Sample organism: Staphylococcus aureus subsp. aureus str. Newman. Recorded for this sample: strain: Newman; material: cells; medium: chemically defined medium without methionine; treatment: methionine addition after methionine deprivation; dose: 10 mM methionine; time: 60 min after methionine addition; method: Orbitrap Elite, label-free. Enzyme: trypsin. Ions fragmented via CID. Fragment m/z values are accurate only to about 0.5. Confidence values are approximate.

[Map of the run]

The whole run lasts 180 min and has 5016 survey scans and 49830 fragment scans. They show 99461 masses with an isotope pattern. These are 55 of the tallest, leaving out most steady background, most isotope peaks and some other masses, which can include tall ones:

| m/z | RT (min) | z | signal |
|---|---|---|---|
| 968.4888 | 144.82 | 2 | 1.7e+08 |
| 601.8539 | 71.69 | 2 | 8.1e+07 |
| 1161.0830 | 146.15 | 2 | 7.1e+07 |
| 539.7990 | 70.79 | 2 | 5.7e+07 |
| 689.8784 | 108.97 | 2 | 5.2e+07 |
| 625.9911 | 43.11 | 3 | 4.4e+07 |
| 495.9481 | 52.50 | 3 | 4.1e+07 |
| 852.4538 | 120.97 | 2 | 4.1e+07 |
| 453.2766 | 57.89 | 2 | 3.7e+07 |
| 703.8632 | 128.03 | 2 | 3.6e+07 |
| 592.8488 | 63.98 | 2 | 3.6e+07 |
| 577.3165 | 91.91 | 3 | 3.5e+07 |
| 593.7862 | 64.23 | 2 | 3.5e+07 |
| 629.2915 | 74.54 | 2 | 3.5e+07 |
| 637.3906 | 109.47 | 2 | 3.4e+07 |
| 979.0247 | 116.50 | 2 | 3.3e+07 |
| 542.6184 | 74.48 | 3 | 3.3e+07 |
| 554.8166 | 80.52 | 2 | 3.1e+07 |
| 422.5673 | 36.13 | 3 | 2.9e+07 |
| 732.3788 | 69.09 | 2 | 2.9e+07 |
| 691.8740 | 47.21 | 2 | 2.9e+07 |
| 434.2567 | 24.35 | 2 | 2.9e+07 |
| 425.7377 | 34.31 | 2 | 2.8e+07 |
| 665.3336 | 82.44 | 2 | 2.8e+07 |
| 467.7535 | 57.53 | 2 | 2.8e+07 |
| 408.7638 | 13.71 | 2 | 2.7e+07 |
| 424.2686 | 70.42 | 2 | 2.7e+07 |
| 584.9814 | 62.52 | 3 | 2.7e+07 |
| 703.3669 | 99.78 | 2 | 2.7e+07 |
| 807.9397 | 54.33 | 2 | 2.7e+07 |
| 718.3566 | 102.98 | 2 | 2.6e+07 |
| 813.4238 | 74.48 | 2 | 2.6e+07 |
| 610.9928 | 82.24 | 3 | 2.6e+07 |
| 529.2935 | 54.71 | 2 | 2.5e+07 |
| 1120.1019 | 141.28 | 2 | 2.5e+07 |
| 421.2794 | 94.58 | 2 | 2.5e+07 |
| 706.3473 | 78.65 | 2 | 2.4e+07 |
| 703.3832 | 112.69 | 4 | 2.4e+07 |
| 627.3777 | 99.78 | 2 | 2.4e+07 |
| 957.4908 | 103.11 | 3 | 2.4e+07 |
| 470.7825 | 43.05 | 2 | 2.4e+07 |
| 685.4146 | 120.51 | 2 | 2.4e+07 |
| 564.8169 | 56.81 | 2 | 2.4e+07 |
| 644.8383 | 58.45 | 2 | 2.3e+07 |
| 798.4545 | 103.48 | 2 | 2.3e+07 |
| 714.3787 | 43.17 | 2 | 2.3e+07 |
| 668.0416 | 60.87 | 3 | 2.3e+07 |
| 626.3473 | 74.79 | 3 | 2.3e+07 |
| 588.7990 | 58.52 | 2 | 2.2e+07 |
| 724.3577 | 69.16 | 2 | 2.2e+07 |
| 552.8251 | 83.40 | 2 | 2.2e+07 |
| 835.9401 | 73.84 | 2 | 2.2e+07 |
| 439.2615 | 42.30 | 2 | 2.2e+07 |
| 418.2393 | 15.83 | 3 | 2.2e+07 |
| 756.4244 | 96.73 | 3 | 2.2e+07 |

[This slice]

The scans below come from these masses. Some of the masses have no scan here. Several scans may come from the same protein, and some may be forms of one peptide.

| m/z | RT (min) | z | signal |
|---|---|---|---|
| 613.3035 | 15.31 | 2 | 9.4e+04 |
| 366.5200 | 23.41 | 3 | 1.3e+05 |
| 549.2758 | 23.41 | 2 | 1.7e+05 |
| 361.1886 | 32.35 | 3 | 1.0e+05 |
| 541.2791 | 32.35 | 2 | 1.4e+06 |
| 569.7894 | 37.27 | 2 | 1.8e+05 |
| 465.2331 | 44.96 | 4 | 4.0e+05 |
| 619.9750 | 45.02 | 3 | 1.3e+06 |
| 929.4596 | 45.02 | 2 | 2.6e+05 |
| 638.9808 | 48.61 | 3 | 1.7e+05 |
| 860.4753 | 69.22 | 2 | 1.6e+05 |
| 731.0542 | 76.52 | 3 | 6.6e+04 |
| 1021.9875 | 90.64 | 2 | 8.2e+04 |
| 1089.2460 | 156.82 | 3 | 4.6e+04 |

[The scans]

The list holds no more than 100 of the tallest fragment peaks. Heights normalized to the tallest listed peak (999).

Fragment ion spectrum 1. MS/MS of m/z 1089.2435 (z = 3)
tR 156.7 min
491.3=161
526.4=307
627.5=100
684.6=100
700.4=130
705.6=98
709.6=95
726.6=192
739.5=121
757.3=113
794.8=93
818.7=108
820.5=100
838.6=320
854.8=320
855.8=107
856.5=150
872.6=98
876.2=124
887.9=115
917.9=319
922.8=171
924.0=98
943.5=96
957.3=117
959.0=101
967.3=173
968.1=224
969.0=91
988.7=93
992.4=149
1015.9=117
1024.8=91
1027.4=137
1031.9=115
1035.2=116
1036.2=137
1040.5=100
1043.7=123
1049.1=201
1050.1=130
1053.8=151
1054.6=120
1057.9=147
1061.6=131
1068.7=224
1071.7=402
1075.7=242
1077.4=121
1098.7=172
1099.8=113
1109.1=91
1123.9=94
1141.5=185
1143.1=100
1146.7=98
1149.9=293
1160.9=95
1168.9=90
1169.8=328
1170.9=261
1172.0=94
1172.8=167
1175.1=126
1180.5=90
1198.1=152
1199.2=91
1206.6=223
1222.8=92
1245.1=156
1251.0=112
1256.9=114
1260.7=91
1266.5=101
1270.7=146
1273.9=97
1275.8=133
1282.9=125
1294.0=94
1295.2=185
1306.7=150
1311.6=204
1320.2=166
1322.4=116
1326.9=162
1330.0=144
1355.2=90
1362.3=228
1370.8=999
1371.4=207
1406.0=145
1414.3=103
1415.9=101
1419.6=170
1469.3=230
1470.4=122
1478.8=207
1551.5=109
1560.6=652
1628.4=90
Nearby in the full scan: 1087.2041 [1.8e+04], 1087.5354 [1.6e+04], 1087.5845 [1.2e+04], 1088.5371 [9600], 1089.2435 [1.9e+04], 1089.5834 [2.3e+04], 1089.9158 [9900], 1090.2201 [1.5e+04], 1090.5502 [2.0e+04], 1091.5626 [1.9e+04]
Peak annotations: 526.4 (y4) | 627.5 (y5 +T) | 726.6 (y6 +V) | 854.8 (y7 +Q) | 1098.7 (y9 +ML) | 1169.8 (y10 +A) | 1282.9 (y11 +L) | 820.5 (b16++) | 957.3 (b19++ +ASD) | 1370.8 (b27++) | 1560.6 (b30++ +SEY) | 709.6 (y6-NH3) | 855.8 (y7 isotope) | 1099.8 (y9 isotope) | 1170.9 (y10 isotope)
Peptide: N[+0.9840]KSPLLLGVGEGFNVIASDALAMLQVTSEYK - likely; NKSPLLLGVGEGFN[+0.9840]VIASDALAMLQVTSEYK - long shot

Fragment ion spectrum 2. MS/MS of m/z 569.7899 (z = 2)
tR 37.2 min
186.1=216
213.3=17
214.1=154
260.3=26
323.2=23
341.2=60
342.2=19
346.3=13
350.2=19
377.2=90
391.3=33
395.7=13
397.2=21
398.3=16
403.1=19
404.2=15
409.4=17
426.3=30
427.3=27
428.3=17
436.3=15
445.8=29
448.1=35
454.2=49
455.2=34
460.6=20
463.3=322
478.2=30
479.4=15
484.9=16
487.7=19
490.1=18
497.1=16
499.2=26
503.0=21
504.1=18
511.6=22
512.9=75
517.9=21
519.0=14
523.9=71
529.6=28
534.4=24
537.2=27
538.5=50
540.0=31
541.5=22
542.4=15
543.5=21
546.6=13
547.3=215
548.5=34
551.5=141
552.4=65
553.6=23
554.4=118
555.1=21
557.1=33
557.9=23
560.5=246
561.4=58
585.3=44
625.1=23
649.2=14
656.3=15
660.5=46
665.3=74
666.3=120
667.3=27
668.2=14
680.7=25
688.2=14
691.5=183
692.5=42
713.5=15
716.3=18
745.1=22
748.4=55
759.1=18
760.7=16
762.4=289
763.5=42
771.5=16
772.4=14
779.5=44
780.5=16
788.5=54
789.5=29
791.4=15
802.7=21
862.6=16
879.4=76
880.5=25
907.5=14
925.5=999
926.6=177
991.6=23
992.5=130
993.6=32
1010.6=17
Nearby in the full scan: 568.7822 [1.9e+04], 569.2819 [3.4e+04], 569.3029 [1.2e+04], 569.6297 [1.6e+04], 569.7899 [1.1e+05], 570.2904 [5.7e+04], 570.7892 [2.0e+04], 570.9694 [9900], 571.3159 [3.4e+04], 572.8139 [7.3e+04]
Peak annotations: 260.3 (y2 +LK) | 391.3 (y3 +M) | 554.4 (y4 +Y) | 691.5 (y5 +H) | 762.4 (y6 +A) | 925.5 (y7 +Y) | 463.3 (y7++) | 214.1 (b2 +[+57.0215]-GV) | 377.2 (b3 +Y) | 585.3 (b5 +AH) | 748.4 (b6 +Y) | 879.4 (b7 +M) | 992.5 (b8 +L) | 186.1 (a2) | 560.5 (parent-H2O++) | 692.5 (y5 isotope) | 763.5 (y6 isotope) | 880.5 (b7 isotope) | 926.6 (y7 isotope) | 993.6 (b8 isotope)
Peptide: [+57.0215]-GVYAHYMLK - likely

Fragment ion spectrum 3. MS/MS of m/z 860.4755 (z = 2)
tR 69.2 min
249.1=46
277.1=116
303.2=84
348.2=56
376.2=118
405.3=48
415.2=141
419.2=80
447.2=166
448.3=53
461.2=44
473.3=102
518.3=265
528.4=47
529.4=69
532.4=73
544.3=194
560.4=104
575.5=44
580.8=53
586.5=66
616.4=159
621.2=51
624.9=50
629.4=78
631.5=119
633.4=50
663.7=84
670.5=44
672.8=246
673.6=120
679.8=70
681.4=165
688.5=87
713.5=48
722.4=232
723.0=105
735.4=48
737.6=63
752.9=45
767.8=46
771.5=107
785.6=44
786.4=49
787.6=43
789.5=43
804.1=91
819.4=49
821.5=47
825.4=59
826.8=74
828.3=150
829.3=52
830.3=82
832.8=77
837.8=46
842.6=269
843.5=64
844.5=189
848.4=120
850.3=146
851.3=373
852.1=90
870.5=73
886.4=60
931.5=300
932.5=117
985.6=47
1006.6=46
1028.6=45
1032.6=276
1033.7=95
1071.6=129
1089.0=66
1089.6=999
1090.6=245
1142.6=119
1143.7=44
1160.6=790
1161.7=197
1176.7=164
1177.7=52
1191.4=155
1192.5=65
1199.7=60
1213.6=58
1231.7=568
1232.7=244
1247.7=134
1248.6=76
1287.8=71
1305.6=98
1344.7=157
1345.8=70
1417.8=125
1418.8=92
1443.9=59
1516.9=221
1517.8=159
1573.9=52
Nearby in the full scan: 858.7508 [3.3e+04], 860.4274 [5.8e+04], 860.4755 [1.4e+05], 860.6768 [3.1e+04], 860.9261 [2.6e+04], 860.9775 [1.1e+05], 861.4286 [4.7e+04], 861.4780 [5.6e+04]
Peak annotations: 303.2 (y3 +VGK) | 473.3 (y5 +GL) | 544.3 (y6 +A) | 681.4 (y7 +H) | 844.5 (y8 +Y) | 931.5 (y9 +S) | 1032.6 (y10 +T) | 1089.6 (y11 +G) | 1160.6 (y12 +A) | 580.8 (y12++) | 1231.7 (y13 +A) | 616.4 (y13++) | 1344.7 (y14 +I) | 1443.9 (y15 +V) | 722.4 (y15++) | 804.1 (y16++ +Y) | 277.1 (b2 +IY) | 376.2 (b3 +V) | 560.4 (b5 +IA) | 631.5 (b6 +A) | 688.5 (b7 +G) | 789.5 (b8 +T) | 1176.7 (b11 +SYH) | 1247.7 (b12 +A) | 1417.8 (b14 +GL) | 1516.9 (b15 +V) | 1573.9 (b16 +G) | 1071.6 (y11-H2O) | 1142.6 (y12-H2O) | 1213.6 (y13-H2O) | 670.5 (b7-H2O) | 771.5 (b8-H2O) | 348.2 (a3) | 532.4 (a5) | 851.3 (parent-H2O++) | 932.5 (y9 isotope) | 1033.7 (y10 isotope) | 1090.6 (y11 isotope) | 1143.7 (y12-H2O isotope) | 1161.7 (y12 isotope) | 1177.7 (b11 isotope) | 1232.7 (y13 isotope) | 1248.6 (b12 isotope) | 1345.8 (y14 isotope) | 1418.8 (b14 isotope) | 1517.8 (b15 isotope)
Peptide: IYVIAAGTSYHAGLVGK - near certain

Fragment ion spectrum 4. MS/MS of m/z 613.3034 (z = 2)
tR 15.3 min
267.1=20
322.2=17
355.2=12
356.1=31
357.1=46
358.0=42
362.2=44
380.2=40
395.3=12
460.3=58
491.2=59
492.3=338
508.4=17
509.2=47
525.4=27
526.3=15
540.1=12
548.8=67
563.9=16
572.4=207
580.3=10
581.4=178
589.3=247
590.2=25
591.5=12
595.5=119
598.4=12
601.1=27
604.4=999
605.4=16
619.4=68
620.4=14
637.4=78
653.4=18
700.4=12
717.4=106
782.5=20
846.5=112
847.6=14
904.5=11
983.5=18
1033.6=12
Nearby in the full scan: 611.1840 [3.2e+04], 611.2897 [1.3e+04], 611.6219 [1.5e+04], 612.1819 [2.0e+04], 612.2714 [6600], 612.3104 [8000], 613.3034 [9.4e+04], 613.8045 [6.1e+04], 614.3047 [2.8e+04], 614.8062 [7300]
Peak annotations: 322.2 (y2 +M[+15.9949]R) | 492.3 (y4 +AV) | 589.3 (y5 +P) | 717.4 (y6 +Q) | 846.5 (y7 +E) | 548.8 (y9++ +IH) | 380.2 (b3 +EIH) | 509.2 (b4 +E) | 637.4 (b5 +Q) | 904.5 (b8 +PAV) | 572.4 (y5-NH3) | 362.2 (b3-H2O) | 491.2 (b4-H2O) | 619.4 (b5-H2O) | 604.4 (parent-H2O++) | 590.2 (y5 isotope) | 847.6 (y7 isotope)
Peptide: EIHEQPAVM[+15.9949]R - near certain

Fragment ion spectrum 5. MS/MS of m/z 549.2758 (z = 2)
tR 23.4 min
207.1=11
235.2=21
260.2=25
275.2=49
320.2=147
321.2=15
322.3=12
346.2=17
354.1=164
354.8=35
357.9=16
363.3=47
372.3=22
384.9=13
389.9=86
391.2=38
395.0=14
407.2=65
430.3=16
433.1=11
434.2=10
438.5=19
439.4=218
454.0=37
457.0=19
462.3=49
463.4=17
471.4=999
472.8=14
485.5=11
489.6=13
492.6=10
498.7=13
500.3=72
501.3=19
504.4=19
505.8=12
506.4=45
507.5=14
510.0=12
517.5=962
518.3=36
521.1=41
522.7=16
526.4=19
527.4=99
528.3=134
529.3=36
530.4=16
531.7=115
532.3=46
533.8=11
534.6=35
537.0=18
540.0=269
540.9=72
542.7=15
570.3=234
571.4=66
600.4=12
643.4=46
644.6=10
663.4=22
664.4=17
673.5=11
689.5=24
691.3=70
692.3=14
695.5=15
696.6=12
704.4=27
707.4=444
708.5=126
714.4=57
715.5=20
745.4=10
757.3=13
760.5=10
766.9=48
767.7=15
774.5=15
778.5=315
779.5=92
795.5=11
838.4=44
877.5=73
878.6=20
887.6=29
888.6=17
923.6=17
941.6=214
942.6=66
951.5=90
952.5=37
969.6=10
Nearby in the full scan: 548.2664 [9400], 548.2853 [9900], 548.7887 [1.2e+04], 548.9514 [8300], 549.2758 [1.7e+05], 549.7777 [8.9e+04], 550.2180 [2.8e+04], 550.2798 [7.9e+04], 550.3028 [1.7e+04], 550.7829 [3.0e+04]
Peak annotations: 260.2 (y2 +LK) | 407.2 (y3 +M[+15.9949]) | 570.3 (y4 +Y) | 707.4 (y5 +H) | 354.1 (y5++) | 778.5 (y6 +A) | 389.9 (y6++) | 941.6 (y7 +Y) | 471.4 (y7++) | 320.2 (b3 +GVY) | 391.2 (b4 +A) | 528.3 (b5 +H) | 691.3 (b6 +Y) | 838.4 (b7 +M[+15.9949]) | 951.5 (b8 +L) | 363.3 (a4) | 500.3 (a5) | 529.3 (b5 isotope) | 571.4 (y4 isotope) | 692.3 (b6 isotope) | 708.5 (y5 isotope) | 779.5 (y6 isotope) | 942.6 (y7 isotope) | 952.5 (b8 isotope)
Peptide: GVYAHYM[+15.9949]LK - near certain

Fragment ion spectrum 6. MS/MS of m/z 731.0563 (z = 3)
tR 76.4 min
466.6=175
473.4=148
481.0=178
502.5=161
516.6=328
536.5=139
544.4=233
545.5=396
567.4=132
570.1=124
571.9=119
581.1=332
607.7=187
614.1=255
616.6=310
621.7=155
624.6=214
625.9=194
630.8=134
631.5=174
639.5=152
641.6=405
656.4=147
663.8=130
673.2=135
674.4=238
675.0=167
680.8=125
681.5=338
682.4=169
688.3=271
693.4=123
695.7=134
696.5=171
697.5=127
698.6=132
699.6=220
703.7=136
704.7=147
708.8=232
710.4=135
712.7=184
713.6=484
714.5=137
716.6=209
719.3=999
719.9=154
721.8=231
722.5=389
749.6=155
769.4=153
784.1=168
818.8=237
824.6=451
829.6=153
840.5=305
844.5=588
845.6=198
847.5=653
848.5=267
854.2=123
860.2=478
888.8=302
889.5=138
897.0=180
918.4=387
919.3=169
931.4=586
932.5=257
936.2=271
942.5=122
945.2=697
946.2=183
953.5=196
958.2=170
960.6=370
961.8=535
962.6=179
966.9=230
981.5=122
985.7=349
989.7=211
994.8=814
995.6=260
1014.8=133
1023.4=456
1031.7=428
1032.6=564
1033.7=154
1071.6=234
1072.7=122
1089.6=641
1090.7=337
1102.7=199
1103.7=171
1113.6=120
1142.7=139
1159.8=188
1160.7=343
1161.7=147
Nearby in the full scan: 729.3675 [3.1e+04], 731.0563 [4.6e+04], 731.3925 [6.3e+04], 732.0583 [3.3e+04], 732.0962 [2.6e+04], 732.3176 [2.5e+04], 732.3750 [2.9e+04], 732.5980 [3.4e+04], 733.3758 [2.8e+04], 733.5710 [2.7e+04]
Compared with scan 3, the neutral mass is about 471.21 Da heavier. Shared peaks include scan 3's y8, y9, y10, y11, y12, y12++, y13++ and y15++. Shifted by that mass: scan 3's b3 to 847.5 (b7 here), b6 to 1102.7 (b10 here), b7 to 1159.8 (b11 here).
Peak annotations: 473.4 (y5) | 544.4 (y6 +A) | 681.5 (y7 +H) | 844.5 (y8 +Y) | 931.4 (y9 +S) | 1032.6 (y10 +T) | 1089.6 (y11 +G) | 545.5 (y11++) | 1160.7 (y12 +A) | 581.1 (y12++) | 616.6 (y13++ +A) | 673.2 (y14++ +I) | 722.5 (y15++ +V) | 847.5 (b7) | 960.6 (b8 +I) | 481.0 (b8++) | 1102.7 (b10 +AA) | 1159.8 (b11 +G) | 674.4 (b13++ +TS) | 824.6 (b15++ +YH) | 860.2 (b16++ +A) | 888.8 (b17++ +G) | 945.2 (b18++ +L) | 994.8 (b19++ +V) | 1023.4 (b20++ +G) | 942.5 (b8-H2O) | 516.6 (y10++ or b9++) | 1031.7 (b9 or y20++) | 682.4 (y7 isotope) | 845.6 (y8 isotope) | 848.5 (b7 isotope) | 932.5 (y9 isotope) | 1033.7 (y10 isotope) | 1090.7 (y11 isotope) | 1103.7 (b10 isotope) | 1161.7 (y12 isotope)
Peptide: EADRIYVIAAGTSYHAGLVGK - near certain

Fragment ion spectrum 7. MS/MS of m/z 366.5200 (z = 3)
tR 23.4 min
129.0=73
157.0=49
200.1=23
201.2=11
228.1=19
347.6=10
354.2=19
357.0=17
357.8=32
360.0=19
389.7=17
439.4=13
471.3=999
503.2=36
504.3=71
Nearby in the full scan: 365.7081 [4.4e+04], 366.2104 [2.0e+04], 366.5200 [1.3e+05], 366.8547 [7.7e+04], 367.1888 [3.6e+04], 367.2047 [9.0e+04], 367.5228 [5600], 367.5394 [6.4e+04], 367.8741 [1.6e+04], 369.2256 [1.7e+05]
Peak annotations: 471.3 (y7++) | 157.0 (b2 +GV)
Peptide: GVYAHYM[+15.9949]LK - very likely

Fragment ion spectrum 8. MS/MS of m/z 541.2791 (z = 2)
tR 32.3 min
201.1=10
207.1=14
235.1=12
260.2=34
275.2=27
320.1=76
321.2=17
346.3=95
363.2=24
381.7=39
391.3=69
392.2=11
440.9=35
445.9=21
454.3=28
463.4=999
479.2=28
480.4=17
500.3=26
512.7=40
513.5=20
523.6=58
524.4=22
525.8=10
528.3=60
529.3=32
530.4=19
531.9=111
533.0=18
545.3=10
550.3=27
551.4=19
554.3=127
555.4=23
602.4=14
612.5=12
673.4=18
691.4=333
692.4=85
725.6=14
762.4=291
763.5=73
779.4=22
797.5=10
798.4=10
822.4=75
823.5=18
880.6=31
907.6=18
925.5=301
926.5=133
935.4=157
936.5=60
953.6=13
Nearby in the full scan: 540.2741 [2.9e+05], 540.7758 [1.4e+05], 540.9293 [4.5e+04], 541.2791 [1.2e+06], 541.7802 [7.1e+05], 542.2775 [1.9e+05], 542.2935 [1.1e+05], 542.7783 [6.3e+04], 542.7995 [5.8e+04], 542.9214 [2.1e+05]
Relative to scan 5, this peptide measures about 15.99 Da lighter. Recurring here: scan 5's b3, b5 and y2. Moved by the same mass: scan 5's b7 to 822.4, b8 to 935.4, y4 to 554.3, y5 to 691.4, y6 to 762.4.
Peak annotations: 260.2 (y2 +LK) | 554.3 (y4 +YM) | 691.4 (y5 +H) | 762.4 (y6 +A) | 381.7 (y6++) | 925.5 (y7 +Y) | 463.4 (y7++) | 512.7 (y8++ +V) | 320.1 (b3 +GVY) | 528.3 (b5 +AH) | 822.4 (b7 +YM) | 935.4 (b8 +L) | 363.2 (a4) | 500.3 (a5) | 346.3 (y5++ or b6++) | 555.4 (y4 isotope) | 692.4 (y5 isotope) | 763.5 (y6 isotope) | 823.5 (b7 isotope) | 926.5 (y7 isotope) | 936.5 (b8 isotope)
Peptide: GVYAHYMLK - near certain

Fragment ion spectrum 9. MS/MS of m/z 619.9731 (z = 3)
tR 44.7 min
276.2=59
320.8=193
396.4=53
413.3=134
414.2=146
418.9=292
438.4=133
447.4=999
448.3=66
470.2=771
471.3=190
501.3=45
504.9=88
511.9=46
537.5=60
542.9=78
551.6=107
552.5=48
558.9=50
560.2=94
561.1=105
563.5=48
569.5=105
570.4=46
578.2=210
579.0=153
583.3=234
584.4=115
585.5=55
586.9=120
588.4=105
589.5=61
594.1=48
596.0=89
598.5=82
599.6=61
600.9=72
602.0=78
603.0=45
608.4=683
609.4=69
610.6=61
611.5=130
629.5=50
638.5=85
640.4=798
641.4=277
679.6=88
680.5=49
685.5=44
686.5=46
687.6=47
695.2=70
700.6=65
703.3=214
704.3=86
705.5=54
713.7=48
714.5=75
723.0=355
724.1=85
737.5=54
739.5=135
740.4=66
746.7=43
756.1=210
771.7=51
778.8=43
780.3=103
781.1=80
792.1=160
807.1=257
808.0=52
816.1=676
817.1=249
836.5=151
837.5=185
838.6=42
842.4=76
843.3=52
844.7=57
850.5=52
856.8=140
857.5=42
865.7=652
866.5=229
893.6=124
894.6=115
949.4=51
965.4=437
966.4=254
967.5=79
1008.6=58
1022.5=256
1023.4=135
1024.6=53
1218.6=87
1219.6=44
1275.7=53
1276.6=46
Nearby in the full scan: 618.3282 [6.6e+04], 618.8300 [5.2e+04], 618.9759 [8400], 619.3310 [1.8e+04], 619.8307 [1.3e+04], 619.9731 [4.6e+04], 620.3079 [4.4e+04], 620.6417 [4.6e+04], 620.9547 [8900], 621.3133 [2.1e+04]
Peak annotations: 276.2 (y2 +TR) | 413.3 (y3 +H) | 470.2 (y4 +G) | 583.3 (y5 +I) | 640.4 (y6 +G) | 320.8 (y6++) | 739.5 (y7 +V) | 836.5 (y8 +P) | 418.9 (y8++) | 893.6 (y9 +G) | 447.4 (y9++) | 1008.6 (y10 +D) | 504.9 (y10++) | 578.2 (y11++ +F) | 679.6 (y13++ +SD) | 723.0 (y14++ +S) | 780.3 (y15++ +D) | 816.1 (y16++ +A) | 865.7 (y17++ +V) | 414.2 (b4) | 501.3 (b5 +S) | 588.4 (b6 +S) | 703.3 (b7 +D) | 850.5 (b8 +F) | 965.4 (b9 +D) | 1022.5 (b10 +G) | 560.2 (b11++ +P) | 1218.6 (b12 +V) | 1275.7 (b13 +G) | 638.5 (b13++) | 792.1 (b16++ +IGH) | 842.4 (b17++ +T) | 438.4 (y9-H2O++) | 471.3 (y4 isotope) | 584.4 (y5 isotope) | 641.4 (y6 isotope) | 704.3 (b7 isotope) | 740.4 (y7 isotope) | 966.4 (b9 isotope) | 1023.4 (b10 isotope) | 1219.6 (b12 isotope) | 1276.6 (b13 isotope)
Peptide: KVADSSDFDGPVGIGHTR - near certain

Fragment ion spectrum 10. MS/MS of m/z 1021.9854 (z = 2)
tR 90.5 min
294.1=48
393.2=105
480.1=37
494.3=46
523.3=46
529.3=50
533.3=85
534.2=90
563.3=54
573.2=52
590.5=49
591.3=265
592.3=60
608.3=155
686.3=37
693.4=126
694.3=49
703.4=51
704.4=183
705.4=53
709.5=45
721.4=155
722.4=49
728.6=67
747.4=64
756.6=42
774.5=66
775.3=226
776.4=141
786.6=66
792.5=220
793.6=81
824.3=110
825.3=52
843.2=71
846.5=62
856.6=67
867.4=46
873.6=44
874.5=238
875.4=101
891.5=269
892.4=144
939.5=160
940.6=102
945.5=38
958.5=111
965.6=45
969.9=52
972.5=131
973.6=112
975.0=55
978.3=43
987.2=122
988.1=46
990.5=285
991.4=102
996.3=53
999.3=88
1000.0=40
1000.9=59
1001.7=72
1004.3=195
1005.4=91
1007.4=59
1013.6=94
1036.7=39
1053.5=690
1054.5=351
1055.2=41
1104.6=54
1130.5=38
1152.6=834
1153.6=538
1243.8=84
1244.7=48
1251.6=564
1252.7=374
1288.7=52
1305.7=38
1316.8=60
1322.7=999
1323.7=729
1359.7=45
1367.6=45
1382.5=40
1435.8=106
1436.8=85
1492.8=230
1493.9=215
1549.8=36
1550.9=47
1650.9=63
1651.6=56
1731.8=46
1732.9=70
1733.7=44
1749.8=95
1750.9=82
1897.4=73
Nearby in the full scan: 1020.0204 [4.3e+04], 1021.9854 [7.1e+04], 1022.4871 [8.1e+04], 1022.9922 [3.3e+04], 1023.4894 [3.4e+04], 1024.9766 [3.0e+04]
Peak annotations: 294.1 (y2 +FK) | 494.3 (y4 +TV) | 709.5 (y6 +NT) | 824.3 (y7 +D) | 939.5 (y8 +D) | 1053.5 (y9 +N) | 1152.6 (y10 +V) | 1251.6 (y11 +V) | 1322.7 (y12 +A) | 1435.8 (y13 +I) | 1492.8 (y14 +G) | 480.1 (b4) | 608.3 (b6 +AG) | 721.4 (b7 +I) | 792.5 (b8 +A) | 891.5 (b9 +V) | 990.5 (b10 +V) | 1104.6 (b11 +N) | 1549.8 (b15) | 1749.8 (b17 +TV) | 1305.7 (y12-NH3) | 533.3 (b5-H2O) | 534.2 (b5-NH3) | 591.3 (b6-NH3) | 703.4 (b7-H2O) | 704.4 (b7-NH3) | 774.5 (b8-H2O) | 775.3 (b8-NH3) | 873.6 (b9-H2O) | 972.5 (b10-H2O) | 1316.8 (b13-H2O) | 1731.8 (b17-H2O) | 1732.9 (b17-NH3) | 523.3 (a5) | 693.4 (a7) | 393.2 (b3 or y3) | 592.3 (b6-NH3 isotope) | 705.4 (b7-NH3 isotope) | 722.4 (b7 isotope) | 776.4 (b8-NH3 isotope) | 793.6 (b8 isotope) | 825.3 (y7 isotope) | 892.4 (b9 isotope) | 940.6 (y8 isotope) | 991.4 (b10 isotope) | 1054.5 (y9 isotope) | 1153.6 (y10 isotope) | 1252.7 (y11 isotope) | 1323.7 (y12 isotope) | 1436.8 (y13 isotope) | 1493.9 (y14 isotope) | 1733.7 (b17-NH3 isotope) | 1750.9 (b17 isotope)
Peptide: GYD[+57.0215]SAGIAVVNDDNTTVFK - long shot; [+57.0215]-GYDSAGIAVVNDDNTTVFK - long shot

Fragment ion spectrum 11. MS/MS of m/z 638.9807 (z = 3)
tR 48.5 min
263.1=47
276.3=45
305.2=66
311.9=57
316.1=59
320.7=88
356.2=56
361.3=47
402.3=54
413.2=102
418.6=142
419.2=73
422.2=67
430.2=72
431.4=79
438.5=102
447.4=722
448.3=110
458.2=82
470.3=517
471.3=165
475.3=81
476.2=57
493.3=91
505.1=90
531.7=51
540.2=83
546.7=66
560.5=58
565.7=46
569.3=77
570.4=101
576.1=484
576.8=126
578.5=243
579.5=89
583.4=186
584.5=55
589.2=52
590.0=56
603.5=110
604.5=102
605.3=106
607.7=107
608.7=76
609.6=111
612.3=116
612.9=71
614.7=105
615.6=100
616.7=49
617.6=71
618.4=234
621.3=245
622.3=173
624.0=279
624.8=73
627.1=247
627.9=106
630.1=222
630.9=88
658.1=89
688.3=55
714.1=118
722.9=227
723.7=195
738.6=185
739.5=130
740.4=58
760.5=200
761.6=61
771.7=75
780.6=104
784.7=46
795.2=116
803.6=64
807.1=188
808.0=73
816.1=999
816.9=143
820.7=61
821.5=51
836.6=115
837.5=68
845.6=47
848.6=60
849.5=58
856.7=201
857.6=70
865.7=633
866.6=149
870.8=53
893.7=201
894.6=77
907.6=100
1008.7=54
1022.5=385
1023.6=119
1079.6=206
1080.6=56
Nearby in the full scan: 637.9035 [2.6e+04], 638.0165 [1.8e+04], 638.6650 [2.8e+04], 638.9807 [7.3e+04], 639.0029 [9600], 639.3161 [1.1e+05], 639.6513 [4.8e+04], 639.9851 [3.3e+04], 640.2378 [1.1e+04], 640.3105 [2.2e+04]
Peak annotations: 276.3 (y2 +TR) | 413.2 (y3 +H) | 470.3 (y4 +G) | 583.4 (y5 +I) | 320.7 (y6++ +G) | 739.5 (y7 +V) | 836.6 (y8 +P) | 893.7 (y9 +G) | 447.4 (y9++) | 1008.7 (y10 +D) | 505.1 (y10++) | 578.5 (y11++ +F) | 722.9 (y14++ +SSD) | 780.6 (y15++ +D) | 816.1 (y16++ +A) | 865.7 (y17++ +V) | 760.5 (b7) | 907.6 (b8 +F) | 1022.5 (b9 +D) | 1079.6 (b10 +G) | 584.5 (y5 isotope) | 740.4 (y7 isotope) | 761.6 (b7 isotope) | 837.5 (y8 isotope) | 894.6 (y9 isotope) | 1023.6 (b9 isotope) | 1080.6 (b10 isotope)
Peptide: [+57.0215]-KVADSSDFDGPVGIGHTR - toss-up; K[+57.0215]VADSSDFDGPVGIGHTR - toss-up

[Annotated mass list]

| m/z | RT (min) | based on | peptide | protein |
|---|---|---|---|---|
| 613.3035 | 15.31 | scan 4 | EIHEQPAVM[+15.9949]R | glmS |
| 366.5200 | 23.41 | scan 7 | GVYAHYM[+15.9949]LK | glmS |
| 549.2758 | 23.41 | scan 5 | GVYAHYM[+15.9949]LK | glmS |
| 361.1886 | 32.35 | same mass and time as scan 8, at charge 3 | GVYAHYMLK | glmS |
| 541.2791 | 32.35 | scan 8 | GVYAHYMLK | glmS |
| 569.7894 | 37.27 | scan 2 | [+57.0215]-GVYAHYMLK (uncertain) | glmS, if the peptide is right |
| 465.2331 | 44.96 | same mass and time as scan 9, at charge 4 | KVADSSDFDGPVGIGHTR | glmS |
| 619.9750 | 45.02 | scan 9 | KVADSSDFDGPVGIGHTR | glmS |
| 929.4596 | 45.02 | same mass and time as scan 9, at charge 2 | KVADSSDFDGPVGIGHTR | glmS |
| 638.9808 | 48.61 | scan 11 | [+57.0215]-KVADSSDFDGPVGIGHTR (site uncertain) | glmS |
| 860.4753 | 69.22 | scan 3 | IYVIAAGTSYHAGLVGK | glmS |
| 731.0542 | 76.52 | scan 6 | EADRIYVIAAGTSYHAGLVGK | glmS |
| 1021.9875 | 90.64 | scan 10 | GYD[+57.0215]SAGIAVVNDDNTTVFK (only a guess) | glmS, if the peptide is right |
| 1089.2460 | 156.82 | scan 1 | N[+0.9840]KSPLLLGVGEGFNVIASDALAMLQVTSEYK (site uncertain) | glmS |

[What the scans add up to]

- Scans 1, 3, 4, 5, 6, 7, 8, 9 and 11: 6 peptides of Glutamine--fructose-6-phosphate aminotransferase [isomerizing] (glmS, P64227). These scans cover residues 56-73, 175-205, 247-265 and 290-310 of its 601 residues. Scans 2 and 10 may belong here too.